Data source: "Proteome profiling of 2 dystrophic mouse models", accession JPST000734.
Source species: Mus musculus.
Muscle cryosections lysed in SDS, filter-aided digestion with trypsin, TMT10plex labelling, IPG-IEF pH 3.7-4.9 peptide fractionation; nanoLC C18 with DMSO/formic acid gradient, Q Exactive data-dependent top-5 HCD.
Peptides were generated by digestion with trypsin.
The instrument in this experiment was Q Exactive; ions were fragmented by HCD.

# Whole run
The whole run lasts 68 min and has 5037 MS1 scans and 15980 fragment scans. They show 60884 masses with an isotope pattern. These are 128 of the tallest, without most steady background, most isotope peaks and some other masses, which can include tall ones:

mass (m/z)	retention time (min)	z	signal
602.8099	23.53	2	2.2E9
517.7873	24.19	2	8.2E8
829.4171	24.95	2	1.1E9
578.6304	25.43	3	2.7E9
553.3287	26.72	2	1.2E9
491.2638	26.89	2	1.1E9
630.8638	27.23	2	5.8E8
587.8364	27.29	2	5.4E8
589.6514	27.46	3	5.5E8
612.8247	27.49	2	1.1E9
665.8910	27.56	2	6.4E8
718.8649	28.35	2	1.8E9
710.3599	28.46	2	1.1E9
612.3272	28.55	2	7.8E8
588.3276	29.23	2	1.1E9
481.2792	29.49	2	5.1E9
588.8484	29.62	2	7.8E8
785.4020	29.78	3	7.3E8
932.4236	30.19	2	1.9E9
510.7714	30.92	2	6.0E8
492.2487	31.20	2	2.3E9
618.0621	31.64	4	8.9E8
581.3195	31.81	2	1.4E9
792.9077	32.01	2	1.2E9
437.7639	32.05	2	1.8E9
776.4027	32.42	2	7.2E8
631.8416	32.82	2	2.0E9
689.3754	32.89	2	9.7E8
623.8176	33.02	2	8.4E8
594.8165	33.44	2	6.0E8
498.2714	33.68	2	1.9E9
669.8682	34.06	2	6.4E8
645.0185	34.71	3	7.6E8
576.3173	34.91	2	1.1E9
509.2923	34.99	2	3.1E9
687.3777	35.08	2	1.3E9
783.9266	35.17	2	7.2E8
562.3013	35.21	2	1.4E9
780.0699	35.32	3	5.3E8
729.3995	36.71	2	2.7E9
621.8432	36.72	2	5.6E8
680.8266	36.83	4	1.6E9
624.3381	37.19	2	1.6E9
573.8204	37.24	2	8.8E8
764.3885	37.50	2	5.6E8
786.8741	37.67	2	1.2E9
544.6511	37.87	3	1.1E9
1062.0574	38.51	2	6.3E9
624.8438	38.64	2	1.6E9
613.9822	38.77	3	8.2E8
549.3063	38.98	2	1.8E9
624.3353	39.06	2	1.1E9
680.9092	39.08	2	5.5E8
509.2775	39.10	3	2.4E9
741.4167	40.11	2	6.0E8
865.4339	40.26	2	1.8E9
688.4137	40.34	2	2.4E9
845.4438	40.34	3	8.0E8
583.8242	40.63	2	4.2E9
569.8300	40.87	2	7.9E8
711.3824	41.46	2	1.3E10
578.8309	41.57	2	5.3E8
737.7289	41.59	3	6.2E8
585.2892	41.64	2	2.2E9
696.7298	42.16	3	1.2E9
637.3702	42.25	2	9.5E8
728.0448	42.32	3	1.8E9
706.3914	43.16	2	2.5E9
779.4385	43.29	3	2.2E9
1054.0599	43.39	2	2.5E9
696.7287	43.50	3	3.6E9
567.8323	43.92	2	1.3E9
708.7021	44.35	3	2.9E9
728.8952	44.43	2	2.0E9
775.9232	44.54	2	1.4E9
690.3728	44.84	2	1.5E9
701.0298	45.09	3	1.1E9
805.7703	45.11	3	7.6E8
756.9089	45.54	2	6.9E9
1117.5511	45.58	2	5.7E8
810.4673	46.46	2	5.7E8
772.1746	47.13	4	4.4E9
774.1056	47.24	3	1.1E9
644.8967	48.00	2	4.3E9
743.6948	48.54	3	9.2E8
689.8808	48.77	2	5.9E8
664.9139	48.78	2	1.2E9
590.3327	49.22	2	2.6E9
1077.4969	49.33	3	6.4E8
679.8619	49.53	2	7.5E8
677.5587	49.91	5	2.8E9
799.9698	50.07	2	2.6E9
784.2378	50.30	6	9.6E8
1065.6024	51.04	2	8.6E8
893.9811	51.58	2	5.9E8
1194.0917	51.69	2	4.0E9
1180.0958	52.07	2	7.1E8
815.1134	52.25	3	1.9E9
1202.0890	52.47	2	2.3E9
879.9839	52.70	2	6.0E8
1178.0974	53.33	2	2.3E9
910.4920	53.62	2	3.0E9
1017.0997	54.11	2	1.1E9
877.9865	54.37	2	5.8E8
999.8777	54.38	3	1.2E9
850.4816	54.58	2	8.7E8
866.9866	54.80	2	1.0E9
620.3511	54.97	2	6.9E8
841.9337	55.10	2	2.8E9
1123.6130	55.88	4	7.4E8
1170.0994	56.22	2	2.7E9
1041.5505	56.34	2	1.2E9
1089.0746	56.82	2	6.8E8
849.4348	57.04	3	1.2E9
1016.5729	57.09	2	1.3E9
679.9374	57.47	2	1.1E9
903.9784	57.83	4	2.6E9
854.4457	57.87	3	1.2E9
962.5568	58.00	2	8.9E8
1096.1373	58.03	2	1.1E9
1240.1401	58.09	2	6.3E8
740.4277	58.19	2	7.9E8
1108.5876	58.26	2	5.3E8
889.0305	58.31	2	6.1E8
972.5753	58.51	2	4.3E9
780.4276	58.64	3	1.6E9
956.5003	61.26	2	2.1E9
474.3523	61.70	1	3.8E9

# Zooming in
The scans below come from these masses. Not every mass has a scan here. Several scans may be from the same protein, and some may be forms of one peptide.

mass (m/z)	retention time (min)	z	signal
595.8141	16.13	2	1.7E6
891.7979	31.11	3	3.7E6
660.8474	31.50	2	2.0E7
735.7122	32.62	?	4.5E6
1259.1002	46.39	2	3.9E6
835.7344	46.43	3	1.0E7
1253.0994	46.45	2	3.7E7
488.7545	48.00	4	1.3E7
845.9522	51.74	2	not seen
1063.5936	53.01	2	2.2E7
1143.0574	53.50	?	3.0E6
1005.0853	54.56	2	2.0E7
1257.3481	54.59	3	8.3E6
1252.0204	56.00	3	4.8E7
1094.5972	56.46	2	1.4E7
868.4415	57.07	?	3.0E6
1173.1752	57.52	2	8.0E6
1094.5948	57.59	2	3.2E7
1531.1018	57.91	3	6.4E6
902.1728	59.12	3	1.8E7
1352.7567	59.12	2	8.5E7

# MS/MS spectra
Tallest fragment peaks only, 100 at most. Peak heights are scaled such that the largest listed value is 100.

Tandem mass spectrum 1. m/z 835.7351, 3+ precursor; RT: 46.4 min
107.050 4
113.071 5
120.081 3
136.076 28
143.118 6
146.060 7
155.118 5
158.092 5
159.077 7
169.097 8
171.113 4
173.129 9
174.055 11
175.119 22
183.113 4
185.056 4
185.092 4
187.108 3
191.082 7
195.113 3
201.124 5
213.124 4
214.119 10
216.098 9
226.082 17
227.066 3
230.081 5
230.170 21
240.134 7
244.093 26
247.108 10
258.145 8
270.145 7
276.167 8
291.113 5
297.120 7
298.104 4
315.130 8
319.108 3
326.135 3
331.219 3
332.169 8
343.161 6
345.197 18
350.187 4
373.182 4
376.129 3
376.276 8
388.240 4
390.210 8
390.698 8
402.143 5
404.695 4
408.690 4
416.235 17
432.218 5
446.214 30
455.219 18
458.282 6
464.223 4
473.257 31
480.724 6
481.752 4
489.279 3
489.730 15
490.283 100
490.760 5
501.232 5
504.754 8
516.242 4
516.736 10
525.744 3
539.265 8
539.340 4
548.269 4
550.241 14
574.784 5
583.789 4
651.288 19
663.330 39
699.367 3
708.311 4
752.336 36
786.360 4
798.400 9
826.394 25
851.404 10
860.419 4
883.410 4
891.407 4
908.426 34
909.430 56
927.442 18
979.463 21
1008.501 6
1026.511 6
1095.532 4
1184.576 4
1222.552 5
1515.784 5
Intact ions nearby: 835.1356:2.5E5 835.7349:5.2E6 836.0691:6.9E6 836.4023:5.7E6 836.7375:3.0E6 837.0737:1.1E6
Peaks accounted for: 175.119 y1, 276.167 y2, 390.210 y3, 550.241 y4, 651.288 y5, 752.336 y6, 851.404 y7, 908.426 y8, 979.463 y9, 1222.552 y11, 345.197 b1, 416.235 b2, 473.257 b3, 663.330 b4, 826.394 b5, 927.442 b6, 1026.511 b7, 1184.576 b9, 158.092 y1-NH3, 373.182 y3-NH3, 891.407 y8-NH3, 909.430 b6-H2O, 1008.501 b7-H2O, 1095.532 b8-H2O, 388.240 a2, 798.400 a5, 143.118 int. AV-CO, 159.077 int. SA, 169.097 int. VS-H2O, 171.113 int. AV, 173.129 int. TV-CO, 183.113 int. TV-H2O, 187.108 int. VS, 201.124 int. TV, 214.119 int. VN, 216.098 int. NT, 226.082 int. NE-H2O, 240.134 int. VSA-H2O, 244.093 int. NE, 258.145 int. VSA, 297.120 int. NEA-H2O, 315.130 int. NEA, 343.161 int. VNE, 376.129 int. TC[Carbamidomethyl]N, 136.076 Y immonium, 230.170 whole tag
Suggested sequence: [TMT6plex]-DAGW[Trp->Kynurenin]YTVSAVNEAGVTTC[Carbamidomethyl]NTR
Match confidence: 0.90

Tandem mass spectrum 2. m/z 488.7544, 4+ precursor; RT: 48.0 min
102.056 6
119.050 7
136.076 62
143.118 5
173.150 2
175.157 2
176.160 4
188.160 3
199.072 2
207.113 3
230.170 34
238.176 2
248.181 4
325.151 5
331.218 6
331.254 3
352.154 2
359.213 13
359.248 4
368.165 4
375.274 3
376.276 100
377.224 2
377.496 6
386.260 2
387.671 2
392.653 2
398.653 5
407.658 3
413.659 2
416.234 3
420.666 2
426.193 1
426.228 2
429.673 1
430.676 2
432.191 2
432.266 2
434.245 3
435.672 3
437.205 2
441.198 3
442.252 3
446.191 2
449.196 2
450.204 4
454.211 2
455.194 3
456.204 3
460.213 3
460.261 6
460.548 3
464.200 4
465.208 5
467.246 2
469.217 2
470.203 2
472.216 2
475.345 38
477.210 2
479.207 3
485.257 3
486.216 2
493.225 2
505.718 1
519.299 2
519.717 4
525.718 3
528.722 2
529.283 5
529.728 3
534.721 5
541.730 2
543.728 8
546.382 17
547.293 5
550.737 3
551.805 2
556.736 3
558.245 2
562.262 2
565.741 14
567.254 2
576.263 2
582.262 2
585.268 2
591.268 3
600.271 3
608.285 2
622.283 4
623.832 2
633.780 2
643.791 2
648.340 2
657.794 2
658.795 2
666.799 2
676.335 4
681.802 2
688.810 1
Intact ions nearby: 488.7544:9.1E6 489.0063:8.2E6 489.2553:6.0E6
Peaks accounted for: 376.276 y1, 475.345 y2, 238.176 y2++, 546.382 y3, 551.805 y7++, 359.213 b1, 460.261 b2, 547.293 b3, 676.335 b4, 359.248 y1-NH3, 442.252 b2-H2O, 529.283 b3-H2O, 331.218 a1, 432.266 a2, 519.299 a3, 648.340 a4, 102.056 E immonium, 136.076 Y immonium, 230.170 whole tag
Suggested sequence: [TMT6plex]-ETSESSLELYAVK[TMT6plex] and a calcium ion in place of two protons (+37.947 Da), position not fixed by the fragments
Match confidence: 0.90

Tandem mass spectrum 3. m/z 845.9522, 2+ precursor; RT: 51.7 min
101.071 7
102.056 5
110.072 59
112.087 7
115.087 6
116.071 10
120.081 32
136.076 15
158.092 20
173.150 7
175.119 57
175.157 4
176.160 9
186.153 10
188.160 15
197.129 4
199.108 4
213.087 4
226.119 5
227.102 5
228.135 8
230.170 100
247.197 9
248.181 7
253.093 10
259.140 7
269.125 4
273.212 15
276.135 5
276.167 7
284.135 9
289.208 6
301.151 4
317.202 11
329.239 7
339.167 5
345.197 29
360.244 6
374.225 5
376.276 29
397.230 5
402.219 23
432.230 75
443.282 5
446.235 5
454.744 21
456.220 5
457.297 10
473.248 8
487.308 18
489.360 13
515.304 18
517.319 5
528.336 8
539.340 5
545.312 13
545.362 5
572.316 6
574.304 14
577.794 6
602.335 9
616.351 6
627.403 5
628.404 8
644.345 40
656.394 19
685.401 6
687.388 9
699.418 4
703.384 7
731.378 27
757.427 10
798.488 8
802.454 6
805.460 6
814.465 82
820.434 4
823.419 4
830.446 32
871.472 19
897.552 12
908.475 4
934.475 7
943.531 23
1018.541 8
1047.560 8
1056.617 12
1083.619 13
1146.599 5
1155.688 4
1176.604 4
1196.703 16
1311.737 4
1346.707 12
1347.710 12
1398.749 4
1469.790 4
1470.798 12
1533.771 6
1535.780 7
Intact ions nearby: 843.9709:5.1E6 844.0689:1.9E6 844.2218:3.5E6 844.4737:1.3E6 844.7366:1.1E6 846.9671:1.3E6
Peaks accounted for: 175.119 y1, 446.235 y3, 820.434 y6, 934.475 y7, 1047.560 y8, 1176.604 y9, 1346.707 y11, 345.197 b1, 402.219 b2, 515.304 b3, 644.345 b4, 757.427 b5, 871.472 b6, 1018.541 b7, 1146.599 b8, 158.092 y1-NH3, 301.151 y2-NH3, 317.202 a1, 374.225 a2, 487.308 a3, 616.351 a4, 101.071 Q immonium, 102.056 E immonium, 112.087 R-NH3 immonium, 120.081 F immonium, 230.170 whole tag, 1347.710 y11 13C
Suggested sequence: [TMT6plex]-DGIEINFQVQE[Methyl]R
Match confidence: 0.90

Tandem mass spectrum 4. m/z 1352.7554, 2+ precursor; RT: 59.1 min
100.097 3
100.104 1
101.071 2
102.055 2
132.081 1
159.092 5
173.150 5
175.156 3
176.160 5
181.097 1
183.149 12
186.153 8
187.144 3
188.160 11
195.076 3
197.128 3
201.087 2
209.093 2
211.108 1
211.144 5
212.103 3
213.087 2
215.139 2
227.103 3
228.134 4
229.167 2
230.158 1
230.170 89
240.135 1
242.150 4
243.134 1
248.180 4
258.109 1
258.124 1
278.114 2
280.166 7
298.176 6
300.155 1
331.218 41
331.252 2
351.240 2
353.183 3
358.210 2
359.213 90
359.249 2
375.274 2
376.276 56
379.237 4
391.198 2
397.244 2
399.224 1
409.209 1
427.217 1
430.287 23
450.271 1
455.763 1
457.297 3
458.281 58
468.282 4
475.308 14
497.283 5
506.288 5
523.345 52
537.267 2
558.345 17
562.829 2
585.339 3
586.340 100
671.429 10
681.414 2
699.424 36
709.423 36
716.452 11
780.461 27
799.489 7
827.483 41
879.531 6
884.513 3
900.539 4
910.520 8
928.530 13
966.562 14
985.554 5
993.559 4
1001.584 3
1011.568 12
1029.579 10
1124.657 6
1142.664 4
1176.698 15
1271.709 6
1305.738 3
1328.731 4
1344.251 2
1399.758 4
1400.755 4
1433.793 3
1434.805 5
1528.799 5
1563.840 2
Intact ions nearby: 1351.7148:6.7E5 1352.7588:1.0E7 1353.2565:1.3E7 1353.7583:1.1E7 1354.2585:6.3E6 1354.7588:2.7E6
Peaks accounted for: 376.276 y1, 523.345 y2, 709.423 y3, 780.461 y4, 879.531 y5, 966.562 y6, 1176.698 y8, 1305.738 y9, 1433.793 y11, 359.213 b1, 458.281 b2, 586.340 b3, 699.424 b4, 827.483 b5, 928.530 b6, 1029.579 b7, 1142.664 b8, 1271.709 b9, 1328.731 b10, 1399.758 b11, 1528.799 b12, 359.249 y1-NH3, 681.414 b4-H2O, 910.520 b6-H2O, 1011.568 b7-H2O, 1124.657 b8-H2O, 331.218 a1, 430.287 a2, 558.345 a3, 671.429 a4, 799.489 a5, 900.539 a6, 1001.584 a7, 1344.251 precursor-NH3++, 183.149 int. PI-CO, 187.144 int. TI-CO, 197.128 int. TI-H2O, 201.087 int. AE, 209.093 int. EP-H2O, 211.144 int. PI, 215.139 int. TI, 227.103 int. EP, 228.134 int. VQ, 242.150 int. QL, 243.134 int. IE, 258.109 int. EGA, 258.124 int. AW, 280.166 int. PIS-H2O, 298.176 int. PIS, 300.155 int. IEG, 397.244 int. PISV, 427.217 int. EPIS, 468.282 int. PISVA, 101.071 Q immonium, 102.055 E immonium, 159.092 W immonium, 230.170 whole tag, 1400.755 b11 13C, 1434.805 y11 13C
Suggested sequence: [TMT6plex]-EVQLQTTIEGAEPISVAWFK[TMT6plex]
Match confidence: 0.99

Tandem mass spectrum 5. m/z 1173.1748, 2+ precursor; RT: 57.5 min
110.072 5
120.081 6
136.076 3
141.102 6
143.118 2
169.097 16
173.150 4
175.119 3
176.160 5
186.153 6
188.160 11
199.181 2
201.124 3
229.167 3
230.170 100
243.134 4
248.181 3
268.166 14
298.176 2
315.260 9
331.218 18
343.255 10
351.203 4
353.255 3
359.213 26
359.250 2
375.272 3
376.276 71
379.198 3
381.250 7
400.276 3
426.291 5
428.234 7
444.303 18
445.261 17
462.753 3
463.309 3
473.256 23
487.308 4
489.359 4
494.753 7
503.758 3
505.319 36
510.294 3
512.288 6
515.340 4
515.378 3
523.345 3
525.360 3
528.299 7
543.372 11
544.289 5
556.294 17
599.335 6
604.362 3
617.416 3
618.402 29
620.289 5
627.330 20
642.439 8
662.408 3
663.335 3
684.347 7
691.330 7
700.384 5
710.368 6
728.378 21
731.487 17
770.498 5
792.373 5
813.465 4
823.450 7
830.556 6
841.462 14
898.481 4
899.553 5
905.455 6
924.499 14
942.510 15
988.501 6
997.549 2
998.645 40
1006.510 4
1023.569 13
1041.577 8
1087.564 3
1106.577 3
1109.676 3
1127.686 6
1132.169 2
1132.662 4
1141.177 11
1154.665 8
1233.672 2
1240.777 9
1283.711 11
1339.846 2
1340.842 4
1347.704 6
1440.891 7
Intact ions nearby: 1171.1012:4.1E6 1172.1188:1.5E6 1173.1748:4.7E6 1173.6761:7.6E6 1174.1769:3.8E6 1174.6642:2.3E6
Peaks accounted for: 376.276 y1, 505.319 y2, 618.402 y3, 731.487 y4, 830.556 y5, 998.645 y7, 1127.686 y8, 1240.777 y9, 1339.846 y10, 1440.891 y11, 359.213 b1, 473.256 b2, 620.289 b3, 691.330 b4, 792.373 b5, 905.455 b6, 1006.510 b7, 1347.704 b10, 359.250 y1-NH3, 487.308 y2-H2O, 1109.676 y8-H2O, 556.294 b3-CH4SO, 627.330 b4-CH4SO, 728.378 b5-CH4SO, 841.462 b6-CH4SO, 942.510 b7-CH4SO, 988.501 b7-H2O, 1041.577 b8-CH4SO, 1087.564 b8-H2O, 1154.665 b9-CH4SO, 1283.711 b10-CH4SO, 331.218 a1, 445.261 a2, 663.335 a4, 1141.177 precursor-CH4SO++, 268.166 int. PAV, 381.250 int. PAVI, 230.170 whole tag, 1340.842 y10 13C
Suggested sequence: [TMT6plex]-ENM[Oxidation]ATLTVLEPAVIIEK[TMT6plex]
Match confidence: 0.99

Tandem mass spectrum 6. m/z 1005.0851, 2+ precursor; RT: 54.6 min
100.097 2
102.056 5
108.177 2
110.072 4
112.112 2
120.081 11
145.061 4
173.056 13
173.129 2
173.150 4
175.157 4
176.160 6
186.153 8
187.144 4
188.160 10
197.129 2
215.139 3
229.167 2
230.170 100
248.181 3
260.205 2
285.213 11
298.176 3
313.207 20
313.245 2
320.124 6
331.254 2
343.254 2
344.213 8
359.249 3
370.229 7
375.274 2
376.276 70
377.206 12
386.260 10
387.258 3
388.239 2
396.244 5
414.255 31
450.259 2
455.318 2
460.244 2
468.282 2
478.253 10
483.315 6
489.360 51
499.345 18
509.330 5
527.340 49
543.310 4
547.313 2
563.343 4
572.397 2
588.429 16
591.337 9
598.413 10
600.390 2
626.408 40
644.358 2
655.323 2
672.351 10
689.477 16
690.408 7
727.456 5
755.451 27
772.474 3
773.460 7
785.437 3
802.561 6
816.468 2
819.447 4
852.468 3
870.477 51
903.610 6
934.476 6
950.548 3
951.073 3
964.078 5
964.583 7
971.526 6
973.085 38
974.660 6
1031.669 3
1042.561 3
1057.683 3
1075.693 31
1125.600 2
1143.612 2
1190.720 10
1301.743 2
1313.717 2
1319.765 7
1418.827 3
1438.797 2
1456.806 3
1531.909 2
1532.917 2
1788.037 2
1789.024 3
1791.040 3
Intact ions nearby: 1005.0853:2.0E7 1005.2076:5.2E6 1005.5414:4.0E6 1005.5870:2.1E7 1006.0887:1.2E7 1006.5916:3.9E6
Peaks accounted for: 376.276 y1, 489.360 y2, 588.429 y3, 689.477 y4, 802.561 y5, 903.610 y6, 1075.693 y8, 1190.720 y9, 1319.765 y10, 1418.827 y11, 1531.909 y12, 377.206 b1, 478.253 b2, 591.337 b3, 690.408 b4, 819.447 b5, 934.476 b6, 359.249 y1-NH3, 1057.683 y8-H2O, 1301.743 y10-H2O, 414.255 b2-CH4SO, 460.244 b2-H2O, 527.340 b3-CH4SO, 626.408 b4-CH4SO, 755.451 b5-CH4SO, 870.477 b6-CH4SO, 971.526 b7-CH4SO, 1042.561 b8-CH4SO, 1143.612 b9-CH4SO, 1456.806 b12-CH4SO, 450.259 a2, 563.343 a3, 973.085 precursor-CH4SO++, 102.056 E immonium, 230.170 whole tag, 1532.917 y12 13C
Suggested sequence: [TMT6plex]-M[Oxidation]TLVEN[Deamidated]TATLTVLK[TMT6plex]
Match confidence: 0.99

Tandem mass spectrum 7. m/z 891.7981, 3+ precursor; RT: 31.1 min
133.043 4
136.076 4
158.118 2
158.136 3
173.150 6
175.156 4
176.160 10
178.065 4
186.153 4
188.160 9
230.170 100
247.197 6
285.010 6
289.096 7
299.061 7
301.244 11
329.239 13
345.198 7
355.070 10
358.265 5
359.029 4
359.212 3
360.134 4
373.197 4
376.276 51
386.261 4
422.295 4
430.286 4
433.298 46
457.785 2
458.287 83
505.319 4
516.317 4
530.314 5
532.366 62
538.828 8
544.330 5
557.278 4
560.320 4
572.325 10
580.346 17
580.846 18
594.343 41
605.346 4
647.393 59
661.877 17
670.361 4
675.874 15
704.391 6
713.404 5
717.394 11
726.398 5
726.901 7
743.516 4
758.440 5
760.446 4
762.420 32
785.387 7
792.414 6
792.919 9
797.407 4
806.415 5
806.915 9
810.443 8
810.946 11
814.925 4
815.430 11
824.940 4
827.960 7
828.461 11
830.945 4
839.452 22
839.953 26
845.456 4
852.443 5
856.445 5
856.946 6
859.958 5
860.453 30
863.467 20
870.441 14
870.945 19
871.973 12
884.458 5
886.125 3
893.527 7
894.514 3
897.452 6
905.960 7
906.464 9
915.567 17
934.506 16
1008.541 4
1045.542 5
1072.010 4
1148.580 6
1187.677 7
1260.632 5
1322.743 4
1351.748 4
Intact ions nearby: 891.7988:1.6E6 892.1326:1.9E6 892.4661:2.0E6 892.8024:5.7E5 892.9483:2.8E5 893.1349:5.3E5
Peaks accounted for: 376.276 y1, 433.298 y2, 532.366 y3, 647.393 y4, 762.420 y5, 863.467 y6, 934.506 y7, 329.239 b1, 386.261 b2, 743.516 b3, 915.567 b5, 458.287 b5++, 530.314 b7++, 1187.677 b8, 594.343 b8++, 675.874 b9++, 726.398 b10++, 806.415 b11++, 870.441 b12++, 905.960 b13++, 373.197 y5-NH3++, 845.456 y6-H2O, 1045.542 y8-NH3, 717.394 b10-H2O++, 797.407 b11-H2O++, 897.452 b13-NH3++, 301.244 a1, 358.265 a2, 886.125 precursor-NH3+++, 289.096 int. C[Carbamidomethyl]Q, 360.134 int. C[Carbamidomethyl]QA, 133.043 C(cam) immonium, 136.076 Y immonium, 230.170 whole tag, 726.901 b10++ 13C, 806.915 b11++ 13C, 870.945 b12++ 13C, 906.464 b13++ 13C
Suggested sequence: [TMT6plex]-VGK[TMT6plex]GDSGQYTC[Carbamidomethyl]QATN[Deamidated]DVGK[TMT6plex]
Match confidence: 0.99

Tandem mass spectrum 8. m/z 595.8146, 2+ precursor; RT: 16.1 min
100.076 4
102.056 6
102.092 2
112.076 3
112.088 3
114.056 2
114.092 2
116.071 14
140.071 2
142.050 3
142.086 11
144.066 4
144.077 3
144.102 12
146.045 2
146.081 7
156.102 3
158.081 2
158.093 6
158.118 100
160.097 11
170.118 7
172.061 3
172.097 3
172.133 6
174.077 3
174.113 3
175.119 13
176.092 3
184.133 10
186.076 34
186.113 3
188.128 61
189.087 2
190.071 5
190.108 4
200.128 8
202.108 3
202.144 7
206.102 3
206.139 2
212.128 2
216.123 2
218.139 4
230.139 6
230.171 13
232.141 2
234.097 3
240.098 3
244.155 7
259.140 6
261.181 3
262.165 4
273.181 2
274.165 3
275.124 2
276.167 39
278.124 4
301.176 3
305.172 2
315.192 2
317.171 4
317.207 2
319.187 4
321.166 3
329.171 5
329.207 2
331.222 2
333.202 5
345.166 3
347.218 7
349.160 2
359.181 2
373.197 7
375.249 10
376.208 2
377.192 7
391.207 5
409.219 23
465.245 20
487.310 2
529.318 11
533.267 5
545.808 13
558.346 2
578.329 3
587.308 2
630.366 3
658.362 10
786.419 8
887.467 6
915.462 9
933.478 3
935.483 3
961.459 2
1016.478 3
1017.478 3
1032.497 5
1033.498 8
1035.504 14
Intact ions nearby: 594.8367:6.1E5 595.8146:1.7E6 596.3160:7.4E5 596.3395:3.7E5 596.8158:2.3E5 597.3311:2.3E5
Peaks accounted for: 175.119 y1, 276.167 y2, 533.267 y4, 529.318 b2, 658.362 b3, 786.419 b4, 915.462 b5, 158.093 y1-NH3, 259.140 y2-NH3, 630.366 a3, 887.467 a5, 102.056 E immonium, 112.088 R-NH3 immonium, 230.171 whole tag
Suggested sequence: [TMT6plex]-AK[Succinyl]EQETR
Match confidence: 0.90

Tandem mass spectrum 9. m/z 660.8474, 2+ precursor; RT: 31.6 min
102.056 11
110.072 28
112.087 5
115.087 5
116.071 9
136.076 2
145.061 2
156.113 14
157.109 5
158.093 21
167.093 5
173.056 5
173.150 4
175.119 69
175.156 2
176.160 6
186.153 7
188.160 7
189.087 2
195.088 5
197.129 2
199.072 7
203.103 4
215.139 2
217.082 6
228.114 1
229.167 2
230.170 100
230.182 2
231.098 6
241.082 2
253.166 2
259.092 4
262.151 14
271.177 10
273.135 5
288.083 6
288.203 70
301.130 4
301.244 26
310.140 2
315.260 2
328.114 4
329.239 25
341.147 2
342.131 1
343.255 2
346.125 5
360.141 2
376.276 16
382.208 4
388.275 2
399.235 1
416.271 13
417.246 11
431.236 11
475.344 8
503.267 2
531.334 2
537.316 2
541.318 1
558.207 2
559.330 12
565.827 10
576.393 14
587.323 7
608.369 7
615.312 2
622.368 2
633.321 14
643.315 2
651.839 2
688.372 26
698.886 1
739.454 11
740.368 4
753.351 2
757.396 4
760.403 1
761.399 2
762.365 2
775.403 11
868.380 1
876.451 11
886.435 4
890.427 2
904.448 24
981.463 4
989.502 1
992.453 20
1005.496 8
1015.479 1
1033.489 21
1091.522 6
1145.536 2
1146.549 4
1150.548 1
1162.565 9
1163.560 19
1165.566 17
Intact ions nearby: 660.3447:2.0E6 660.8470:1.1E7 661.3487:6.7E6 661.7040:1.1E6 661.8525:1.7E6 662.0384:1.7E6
Peaks accounted for: 175.119 y1, 288.203 y2, 417.246 y3, 633.321 y5, 762.365 y6, 992.453 y8, 329.239 b1, 416.271 b2, 559.330 b3, 688.372 b4, 775.403 b5, 904.448 b6, 1033.489 b7, 157.109 y1-H2O, 158.093 y1-NH3, 271.177 y2-NH3, 399.235 y3-H2O, 615.312 y5-H2O, 541.318 b3-H2O, 757.396 b5-H2O, 886.435 b6-H2O, 1015.479 b7-H2O, 301.244 a1, 388.275 a2, 531.334 a3, 876.451 a6, 1005.496 a7, 651.839 precursor-H2O++, 189.087 int. ES-CO, 199.072 int. ES-H2O, 203.103 int. SE[Methyl]-CO, 217.082 int. ES, 231.098 int. SE[Methyl], 241.082 int. EE-H2O, 259.092 int. EE, 328.114 int. ESE-H2O, 342.131 int. SE[Methyl]E-H2O, 346.125 int. ESE, 360.141 int. SE[Methyl]E, 102.056 E immonium, 112.087 R-NH3 immonium, 230.170 whole tag
Suggested sequence: [TMT6plex]-VSE[Methyl]ESEELR
Match confidence: 0.90

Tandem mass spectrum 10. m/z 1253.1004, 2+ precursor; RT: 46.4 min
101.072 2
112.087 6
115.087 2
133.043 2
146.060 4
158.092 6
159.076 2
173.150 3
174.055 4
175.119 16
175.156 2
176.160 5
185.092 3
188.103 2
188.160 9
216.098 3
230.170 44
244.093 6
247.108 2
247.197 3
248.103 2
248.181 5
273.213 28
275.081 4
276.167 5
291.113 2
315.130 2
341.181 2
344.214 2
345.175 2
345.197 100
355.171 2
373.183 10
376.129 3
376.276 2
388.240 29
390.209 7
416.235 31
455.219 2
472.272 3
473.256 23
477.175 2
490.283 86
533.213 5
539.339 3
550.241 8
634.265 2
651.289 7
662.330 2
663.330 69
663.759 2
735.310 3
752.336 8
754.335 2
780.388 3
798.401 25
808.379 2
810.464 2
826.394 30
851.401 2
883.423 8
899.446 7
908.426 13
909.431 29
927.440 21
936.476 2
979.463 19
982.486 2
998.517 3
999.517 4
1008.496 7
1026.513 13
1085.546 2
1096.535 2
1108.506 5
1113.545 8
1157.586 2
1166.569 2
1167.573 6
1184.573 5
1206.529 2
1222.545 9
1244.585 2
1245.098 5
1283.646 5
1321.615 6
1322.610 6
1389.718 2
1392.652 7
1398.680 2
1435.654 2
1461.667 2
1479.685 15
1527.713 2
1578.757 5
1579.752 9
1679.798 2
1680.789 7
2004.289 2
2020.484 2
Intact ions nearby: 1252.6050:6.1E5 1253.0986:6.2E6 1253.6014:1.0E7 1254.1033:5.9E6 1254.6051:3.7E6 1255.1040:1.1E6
The same neutral mass as scan 1, in a different charge state and at about the same time. Shared peaks include scan 1's y3, y4, y5, y6, y7, y8, y9 and y11.
Peaks accounted for: 175.119 y1, 276.167 y2, 390.209 y3, 550.241 y4, 651.289 y5, 752.336 y6, 851.401 y7, 908.426 y8, 979.463 y9, 1108.506 y10, 1222.545 y11, 1321.615 y12, 1392.652 y13, 1479.685 y14, 1578.757 y15, 1679.798 y16, 345.197 b1, 416.235 b2, 473.256 b3, 663.330 b4, 826.394 b5, 927.440 b6, 1026.513 b7, 1113.545 b8, 1184.573 b9, 1283.646 b10, 158.092 y1-NH3, 373.183 y3-NH3, 533.213 y4-NH3, 634.265 y5-NH3, 735.310 y6-NH3, 1461.667 y14-H2O, 808.379 b5-H2O, 909.431 b6-H2O, 1008.496 b7-H2O, 1166.569 b9-H2O, 1579.752 b13-H2O, 388.240 a2, 798.401 a5, 899.446 a6, 998.517 a7, 1085.546 a8, 1244.585 precursor-NH3++, 159.076 int. SA, 188.103 int. NT-CO, 216.098 int. NT, 244.093 int. NE, 248.103 int. GW[Trp->Kynurenin], 275.081 int. C[Carbamidomethyl]N, 315.130 int. NEA, 376.129 int. TC[Carbamidomethyl]N, 477.175 int. TTC[Carbamidomethyl]N, 112.087 R-NH3 immonium, 133.043 C(cam) immonium, 230.170 whole tag, 1322.610 y12 13C
Suggested sequence: [TMT6plex]-DAGW[Trp->Kynurenin]YTVSAVNEAGVTTC[Carbamidomethyl]NTR
Match confidence: 0.90

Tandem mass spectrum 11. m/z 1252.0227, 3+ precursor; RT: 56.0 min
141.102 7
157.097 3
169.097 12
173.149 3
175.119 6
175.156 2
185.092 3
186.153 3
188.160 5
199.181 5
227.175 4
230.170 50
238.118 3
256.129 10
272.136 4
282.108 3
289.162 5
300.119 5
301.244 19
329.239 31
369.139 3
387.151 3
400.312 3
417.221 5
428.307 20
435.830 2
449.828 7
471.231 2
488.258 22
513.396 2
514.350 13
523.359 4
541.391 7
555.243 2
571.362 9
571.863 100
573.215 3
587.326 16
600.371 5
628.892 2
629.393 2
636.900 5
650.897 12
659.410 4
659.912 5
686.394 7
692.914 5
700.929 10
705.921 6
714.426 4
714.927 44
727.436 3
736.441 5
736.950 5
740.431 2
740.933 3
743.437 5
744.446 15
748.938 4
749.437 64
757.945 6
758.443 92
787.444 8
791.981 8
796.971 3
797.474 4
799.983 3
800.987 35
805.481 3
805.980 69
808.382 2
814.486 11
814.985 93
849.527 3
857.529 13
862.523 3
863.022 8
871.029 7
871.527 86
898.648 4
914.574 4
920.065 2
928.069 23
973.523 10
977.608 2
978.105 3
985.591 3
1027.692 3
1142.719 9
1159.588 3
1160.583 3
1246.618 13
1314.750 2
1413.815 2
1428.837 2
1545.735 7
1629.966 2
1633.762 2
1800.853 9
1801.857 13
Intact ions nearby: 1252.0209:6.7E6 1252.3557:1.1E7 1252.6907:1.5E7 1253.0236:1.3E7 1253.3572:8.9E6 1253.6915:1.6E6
Peaks accounted for: 175.119 y1, 289.162 y2, 417.221 y3, 488.258 y4, 587.326 y5, 686.394 y6, 787.444 y7, 973.523 y8, 1159.588 y10, 1246.618 y11, 1545.735 y14, 1800.853 y17, 329.239 b1, 428.307 b2, 541.391 b3, 898.648 b4, 449.828 b4++, 1027.692 b5, 514.350 b5++, 1142.719 b6, 571.863 b6++, 600.371 b7++, 650.897 b8++, 1428.837 b9, 714.927 b9++, 758.443 b10++, 814.985 b11++, 871.527 b12++, 928.069 b13++, 977.608 b14++, 272.136 y2-NH3, 471.231 y4-NH3, 705.921 b9-H2O++, 749.437 b10-H2O++, 805.980 b11-H2O++, 862.523 b12-H2O++, 863.022 b12-NH3++, 301.244 a1, 400.312 a2, 513.396 a3, 141.102 int. PA-CO, 157.097 int. SP-CO, 169.097 int. PA, 185.092 int. SP, 199.181 int. LI-CO, 227.175 int. LI, 238.118 int. PAS-H2O, 256.129 int. PAS, 282.108 int. PSD-H2O, 300.119 int. PSD, 387.151 int. SPSD, 555.243 int. PASPSD, 573.215 int. PSDSGE, 230.170 whole tag, 978.105 b14++ 13C, 1160.583 y10 13C, 1801.857 y17 13C
Suggested sequence: [TMT6plex]-VVIK[TMT6plex]EDGTQSLIIVPASPSDSGEWTVVAQNR
Match confidence: 0.99

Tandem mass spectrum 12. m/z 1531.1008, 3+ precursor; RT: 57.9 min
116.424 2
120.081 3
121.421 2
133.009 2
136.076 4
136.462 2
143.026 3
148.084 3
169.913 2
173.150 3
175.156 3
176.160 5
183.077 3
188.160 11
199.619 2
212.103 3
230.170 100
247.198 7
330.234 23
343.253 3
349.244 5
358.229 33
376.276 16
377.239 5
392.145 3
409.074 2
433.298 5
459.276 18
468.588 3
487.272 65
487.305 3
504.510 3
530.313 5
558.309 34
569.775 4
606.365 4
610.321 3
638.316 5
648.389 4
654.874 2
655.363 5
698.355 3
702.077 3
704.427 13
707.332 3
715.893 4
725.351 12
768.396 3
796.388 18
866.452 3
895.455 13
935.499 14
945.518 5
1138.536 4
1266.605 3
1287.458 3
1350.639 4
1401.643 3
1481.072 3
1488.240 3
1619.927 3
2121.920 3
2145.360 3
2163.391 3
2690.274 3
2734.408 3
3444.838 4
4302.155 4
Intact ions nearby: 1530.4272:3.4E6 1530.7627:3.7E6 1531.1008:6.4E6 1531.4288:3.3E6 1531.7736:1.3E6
Peaks accounted for: 376.276 y1, 606.365 y3, 704.427 y8++, 377.239 b1, 638.316 b3, 725.351 b4, 796.388 b5, 895.455 b6, 1138.536 b8, 1266.605 b10, 487.305 y2-H2O, 707.332 b4-H2O, 349.244 a1, 610.321 a3, 768.396 a5, 392.145 int. EFD, 120.081 F immonium, 136.076 Y immonium, 230.170 whole tag
Suggested sequence: [TMT6plex]-FTC[Carbamidomethyl]SAVNEAGTVSTSC[Carbamidomethyl]YLAVQVSEEFDK[TMT6plex]ETTLTEK[TMT6plex] via the M+2 peak
Match confidence: 0.70
Alternative assignments: [TMT6plex]-FTC[Carbamidomethyl]SAVNEAGTVSTSC[Carbamidomethyl]YLAVQ[Deamidated]VSEEFDK[TMT6plex]ETTLTEK[TMT6plex] via the M+1 peak (confidence 0.20)
Deamidation and a 13C precursor both add about 1 Da.

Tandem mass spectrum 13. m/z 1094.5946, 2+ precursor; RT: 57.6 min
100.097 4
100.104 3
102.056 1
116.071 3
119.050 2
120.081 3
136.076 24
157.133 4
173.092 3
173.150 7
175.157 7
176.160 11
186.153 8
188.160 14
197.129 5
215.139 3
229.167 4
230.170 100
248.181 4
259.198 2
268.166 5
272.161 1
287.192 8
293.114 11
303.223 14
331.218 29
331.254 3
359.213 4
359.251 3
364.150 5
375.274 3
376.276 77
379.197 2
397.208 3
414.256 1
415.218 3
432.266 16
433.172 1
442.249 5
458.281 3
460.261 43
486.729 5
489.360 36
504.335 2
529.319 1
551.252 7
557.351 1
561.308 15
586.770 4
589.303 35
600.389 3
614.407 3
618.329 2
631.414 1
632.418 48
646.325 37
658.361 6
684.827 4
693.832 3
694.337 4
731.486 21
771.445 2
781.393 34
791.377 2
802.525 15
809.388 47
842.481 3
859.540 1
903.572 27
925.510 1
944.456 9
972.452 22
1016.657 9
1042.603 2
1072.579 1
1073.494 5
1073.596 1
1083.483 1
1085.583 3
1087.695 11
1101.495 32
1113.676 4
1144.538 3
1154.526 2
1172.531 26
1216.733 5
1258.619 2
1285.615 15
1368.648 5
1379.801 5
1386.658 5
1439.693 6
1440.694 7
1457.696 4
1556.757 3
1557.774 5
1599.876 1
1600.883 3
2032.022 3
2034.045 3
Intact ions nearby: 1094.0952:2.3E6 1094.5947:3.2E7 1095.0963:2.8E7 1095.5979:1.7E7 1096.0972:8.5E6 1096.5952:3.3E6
Peaks accounted for: 376.276 y1, 489.360 y2, 632.418 y3, 731.486 y4, 802.525 y5, 903.572 y6, 1016.657 y7, 1087.695 y8, 1216.733 y9, 1379.801 y10, 1599.876 y12, 331.218 b1, 460.261 b2, 589.303 b3, 646.325 b4, 809.388 b5, 972.452 b6, 1101.495 b7, 1172.531 b8, 1285.615 b9, 1386.658 b10, 1457.696 b11, 1556.757 b12, 359.251 y1-NH3, 614.407 y3-H2O, 442.249 b2-H2O, 791.377 b5-H2O, 1083.483 b7-H2O, 1154.526 b8-H2O, 1368.648 b10-H2O, 1439.693 b11-H2O, 303.223 a1, 432.266 a2, 561.308 a3, 618.329 a4, 781.393 a5, 944.456 a6, 1073.494 a7, 1144.538 a8, 1085.583 precursor-H2O++, 173.092 int. TA, 197.129 int. IT-H2O, 215.139 int. IT, 272.161 int. TAV, 293.114 int. YE, 364.150 int. YEA, 415.218 int. EAIT, 102.056 E immonium, 136.076 Y immonium, 230.170 whole tag, 1440.694 b11-H2O 13C, 1557.774 b12 13C
Suggested sequence: [TMT6plex]-TEEGYYEAITAVE[Methyl]LK[TMT6plex]
Match confidence: 0.90

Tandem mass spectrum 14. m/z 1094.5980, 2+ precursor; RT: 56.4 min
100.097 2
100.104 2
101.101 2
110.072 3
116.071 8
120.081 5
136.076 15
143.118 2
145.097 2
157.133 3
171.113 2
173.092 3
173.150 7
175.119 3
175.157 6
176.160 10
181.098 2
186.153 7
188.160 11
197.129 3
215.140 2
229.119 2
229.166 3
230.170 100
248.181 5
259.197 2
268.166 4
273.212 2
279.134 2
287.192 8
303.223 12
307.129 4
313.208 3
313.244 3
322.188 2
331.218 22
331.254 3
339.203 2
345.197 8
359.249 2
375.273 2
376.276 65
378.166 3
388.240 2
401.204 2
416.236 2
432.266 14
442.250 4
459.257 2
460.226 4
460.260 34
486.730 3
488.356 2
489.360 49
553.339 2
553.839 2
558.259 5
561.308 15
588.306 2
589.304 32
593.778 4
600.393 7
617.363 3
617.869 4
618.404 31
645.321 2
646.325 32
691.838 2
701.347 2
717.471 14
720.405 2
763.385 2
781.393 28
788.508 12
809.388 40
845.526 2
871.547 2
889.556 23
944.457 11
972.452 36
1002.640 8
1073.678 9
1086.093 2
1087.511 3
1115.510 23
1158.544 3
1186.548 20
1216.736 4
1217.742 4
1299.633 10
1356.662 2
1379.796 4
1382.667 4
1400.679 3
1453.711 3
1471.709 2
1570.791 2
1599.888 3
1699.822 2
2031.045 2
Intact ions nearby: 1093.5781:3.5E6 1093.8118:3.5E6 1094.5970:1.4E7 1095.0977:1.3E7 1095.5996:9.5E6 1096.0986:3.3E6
The same precursor as scan 13. A modification may sit on another residue here, which would move the fragments between the two sites. Recurring here: scan 13's b4, b5, b6, y1, y2, y9, y10 and y12.
Peaks accounted for: 376.276 y1, 489.360 y2, 618.404 y3, 717.471 y4, 788.508 y5, 889.556 y6, 1002.640 y7, 1073.678 y8, 1216.736 y9, 1379.796 y10, 1599.888 y12, 331.218 b1, 460.260 b2, 589.304 b3, 646.325 b4, 809.388 b5, 972.452 b6, 1115.510 b7, 1186.548 b8, 1299.633 b9, 1400.679 b10, 1471.709 b11, 1570.791 b12, 1699.822 b13, 359.249 y1-NH3, 600.393 y3-H2O, 871.547 y6-H2O, 442.250 b2-H2O, 1382.667 b10-H2O, 1453.711 b11-H2O, 303.223 a1, 432.266 a2, 561.308 a3, 781.393 a5, 944.457 a6, 1087.511 a7, 143.118 int. AV-CO, 145.097 int. TA-CO, 171.113 int. AV, 173.092 int. TA, 197.129 int. IT-H2O, 215.140 int. IT, 229.119 int. VE, 279.134 int. YE[Methyl]-CO, 307.129 int. YE[Methyl], 378.166 int. YE[Methyl]A, 401.204 int. TAVE, 136.076 Y immonium, 230.170 whole tag, 1217.742 y9 13C
Suggested sequence: [TMT6plex]-TEEGYYE[Methyl]AITAVELK[TMT6plex]
Match confidence: 0.90

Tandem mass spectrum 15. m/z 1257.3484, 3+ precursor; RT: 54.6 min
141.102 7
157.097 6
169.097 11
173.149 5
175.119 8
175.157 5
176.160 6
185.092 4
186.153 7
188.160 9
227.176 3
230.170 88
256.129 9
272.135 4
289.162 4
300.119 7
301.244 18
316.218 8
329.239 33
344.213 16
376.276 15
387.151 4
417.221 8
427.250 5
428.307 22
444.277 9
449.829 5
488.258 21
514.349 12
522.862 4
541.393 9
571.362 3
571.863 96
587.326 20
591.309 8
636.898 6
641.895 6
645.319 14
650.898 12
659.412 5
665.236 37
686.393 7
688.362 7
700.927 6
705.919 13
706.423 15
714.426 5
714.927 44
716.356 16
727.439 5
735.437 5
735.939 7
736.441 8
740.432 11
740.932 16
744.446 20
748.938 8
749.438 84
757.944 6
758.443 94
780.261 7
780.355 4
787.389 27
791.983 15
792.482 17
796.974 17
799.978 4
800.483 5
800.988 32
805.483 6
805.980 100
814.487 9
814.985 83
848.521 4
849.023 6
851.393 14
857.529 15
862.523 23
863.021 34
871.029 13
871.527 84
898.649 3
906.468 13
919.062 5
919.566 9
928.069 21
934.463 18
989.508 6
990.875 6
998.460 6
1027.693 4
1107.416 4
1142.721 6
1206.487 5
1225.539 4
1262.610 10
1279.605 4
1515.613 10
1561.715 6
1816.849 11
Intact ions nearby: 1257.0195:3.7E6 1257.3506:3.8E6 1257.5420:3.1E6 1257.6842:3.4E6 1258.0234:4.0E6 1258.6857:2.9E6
Compared with scan 11, this peptide measures about 15.98 Da heavier. Shared peaks include scan 11's b12++, b13++, y1, y2, y3, y4, y5 and y6. Shifted by that mass: scan 11's y8 to 989.508, y11 to 1262.610, y14 to 1561.715, y17 to 1816.849.
Peaks accounted for: 175.119 y1, 289.162 y2, 417.221 y3, 488.258 y4, 587.326 y5, 686.393 y6, 989.508 y8, 1262.610 y11, 1561.715 y14, 1816.849 y17, 329.239 b1, 428.307 b2, 541.393 b3, 898.649 b4, 449.829 b4++, 1027.693 b5, 514.349 b5++, 1142.721 b6, 571.863 b6++, 650.898 b8++, 714.927 b9++, 758.443 b10++, 814.985 b11++, 871.527 b12++, 928.069 b13++, 272.135 y2-NH3, 851.393 y16-H2O++, 641.895 b8-H2O++, 705.919 b9-H2O++, 749.438 b10-H2O++, 805.980 b11-H2O++, 862.523 b12-H2O++, 863.021 b12-NH3++, 919.062 b13-H2O++, 301.244 a1, 141.102 int. PA-CO, 157.097 int. SP-CO, 169.097 int. PA, 185.092 int. SP, 227.176 int. LI, 256.129 int. PAS, 300.119 int. PSD, 387.151 int. SPSD, 230.170 whole tag, 706.423 b9-H2O++ 13C, 919.566 b13-H2O++ 13C
Suggested sequence: [TMT6plex]-VVIK[TMT6plex]EDGTQSLIIVPASPSDSGEW[Oxidation]TVVAQNR
Match confidence: 0.70

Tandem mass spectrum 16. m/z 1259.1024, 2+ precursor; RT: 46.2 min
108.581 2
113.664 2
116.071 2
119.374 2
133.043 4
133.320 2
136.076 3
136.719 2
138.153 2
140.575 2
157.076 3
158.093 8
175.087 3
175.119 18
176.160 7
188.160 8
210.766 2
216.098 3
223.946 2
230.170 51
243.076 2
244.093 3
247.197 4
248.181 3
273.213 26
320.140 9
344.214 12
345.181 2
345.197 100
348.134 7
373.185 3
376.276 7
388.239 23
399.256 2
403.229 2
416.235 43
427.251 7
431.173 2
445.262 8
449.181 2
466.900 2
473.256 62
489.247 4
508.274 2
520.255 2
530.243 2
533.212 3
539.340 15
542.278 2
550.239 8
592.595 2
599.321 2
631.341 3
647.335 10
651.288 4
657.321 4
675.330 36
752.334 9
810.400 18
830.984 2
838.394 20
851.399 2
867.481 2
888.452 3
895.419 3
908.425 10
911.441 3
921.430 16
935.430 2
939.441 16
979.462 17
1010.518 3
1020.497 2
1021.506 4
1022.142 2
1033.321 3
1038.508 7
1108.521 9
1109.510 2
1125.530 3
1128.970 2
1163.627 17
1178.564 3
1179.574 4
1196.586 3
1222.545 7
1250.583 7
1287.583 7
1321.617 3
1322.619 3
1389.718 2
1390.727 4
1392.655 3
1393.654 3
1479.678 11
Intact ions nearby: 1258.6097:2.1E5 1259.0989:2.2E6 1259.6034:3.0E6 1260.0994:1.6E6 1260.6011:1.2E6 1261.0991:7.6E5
Against scan 10, the neutral mass is about 12.00 Da heavier. The peaks in common include scan 10's y6, y7, y8, y9, y11, y12, y13 and y14. Moved by the same mass: that scan's b4 to 675.330, b5 to 838.394, b6 to 939.441, b7 to 1038.508, b9 to 1196.586.
Peaks accounted for: 175.119 y1, 550.239 y4, 651.288 y5, 752.334 y6, 851.399 y7, 908.425 y8, 979.462 y9, 1222.545 y11, 1321.617 y12, 1392.655 y13, 1479.678 y14, 345.197 b1, 416.235 b2, 473.256 b3, 675.330 b4, 838.394 b5, 939.441 b6, 1038.508 b7, 1196.586 b9, 158.093 y1-NH3, 373.185 y3-NH3, 533.212 y4-NH3, 657.321 b4-H2O, 921.430 b6-H2O, 1020.497 b7-H2O, 1178.564 b9-H2O, 388.239 a2, 445.262 a3, 647.335 a4, 810.400 a5, 911.441 a6, 1010.518 a7, 1250.583 precursor-NH3++, 216.098 int. NT, 244.093 int. NE, 133.043 C(cam) immonium, 136.076 Y immonium, 230.170 whole tag, 1179.574 b9-H2O 13C, 1322.619 y12 13C, 1393.654 y13 13C
Suggested sequence: [TMT6plex]-DAGW[Oxidation]YTVSAVNEAGVTTC[Carbamidomethyl]NTR
Match confidence: 0.75

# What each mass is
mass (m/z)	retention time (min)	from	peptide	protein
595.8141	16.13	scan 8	[TMT6plex]-AK[Succinyl]EQETR	Ttn
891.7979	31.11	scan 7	[TMT6plex]-VGK[TMT6plex]GDSGQYTC[Carbamidomethyl]QATN[Deamidated]DVGK[TMT6plex]	Ttn
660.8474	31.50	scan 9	[TMT6plex]-VSE[Methyl]ESEELR	Ttn
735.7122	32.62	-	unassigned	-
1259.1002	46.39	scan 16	[TMT6plex]-DAGW[Oxidation]YTVSAVNEAGVTTC[Carbamidomethyl]NTR (uncertain)	Myot, if the peptide is right
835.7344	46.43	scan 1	[TMT6plex]-DAGW[Trp->Kynurenin]YTVSAVNEAGVTTC[Carbamidomethyl]NTR	Myot
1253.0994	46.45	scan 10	[TMT6plex]-DAGW[Trp->Kynurenin]YTVSAVNEAGVTTC[Carbamidomethyl]NTR	Myot
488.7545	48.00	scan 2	[TMT6plex]-ETSESSLELYAVK[TMT6plex], carrying a calcium ion in place of two protons (+37.947 Da) at an undetermined site	Ttn
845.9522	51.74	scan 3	[TMT6plex]-DGIEINFQVQE[Methyl]R	Ttn
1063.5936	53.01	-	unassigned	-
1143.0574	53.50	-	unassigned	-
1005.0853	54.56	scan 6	[TMT6plex]-M[Oxidation]TLVEN[Deamidated]TATLTVLK[TMT6plex]	Ttn
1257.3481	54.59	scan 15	[TMT6plex]-VVIK[TMT6plex]EDGTQSLIIVPASPSDSGEW[Oxidation]TVVAQNR (uncertain)	Ttn, if the peptide is right
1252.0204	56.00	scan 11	[TMT6plex]-VVIK[TMT6plex]EDGTQSLIIVPASPSDSGEWTVVAQNR	Ttn
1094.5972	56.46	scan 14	[TMT6plex]-TEEGYYE[Methyl]AITAVELK[TMT6plex]	Ttn
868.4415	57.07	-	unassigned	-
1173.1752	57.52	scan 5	[TMT6plex]-ENM[Oxidation]ATLTVLEPAVIIEK[TMT6plex]	Ttn
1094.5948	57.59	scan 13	[TMT6plex]-TEEGYYEAITAVE[Methyl]LK[TMT6plex]	Ttn
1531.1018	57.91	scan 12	[TMT6plex]-FTC[Carbamidomethyl]SAVNEAGTVSTSC[Carbamidomethyl]YLAVQVSEEFDK[TMT6plex]ETTLTEK[TMT6plex] via the M+2 peak (uncertain)	Ttn
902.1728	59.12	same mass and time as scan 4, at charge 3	[TMT6plex]-EVQLQTTIEGAEPISVAWFK[TMT6plex]	Ttn
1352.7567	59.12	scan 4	[TMT6plex]-EVQLQTTIEGAEPISVAWFK[TMT6plex]	Ttn

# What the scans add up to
- Scans 2, 3, 4, 5, 6, 7, 8, 9, 11, 12, 13 and 14: 11 peptides of Titin (Ttn, A2ASS6). These scans cover residues 531-537, 1016-1050, 1511-1541, 1996-2004, 2011-2025, 3188-3199, 5145-5157, 6581-6597, 7221-7239, 8148-8161 and 8396-8415 of its 35213 residues. Scan 15 may belong here too.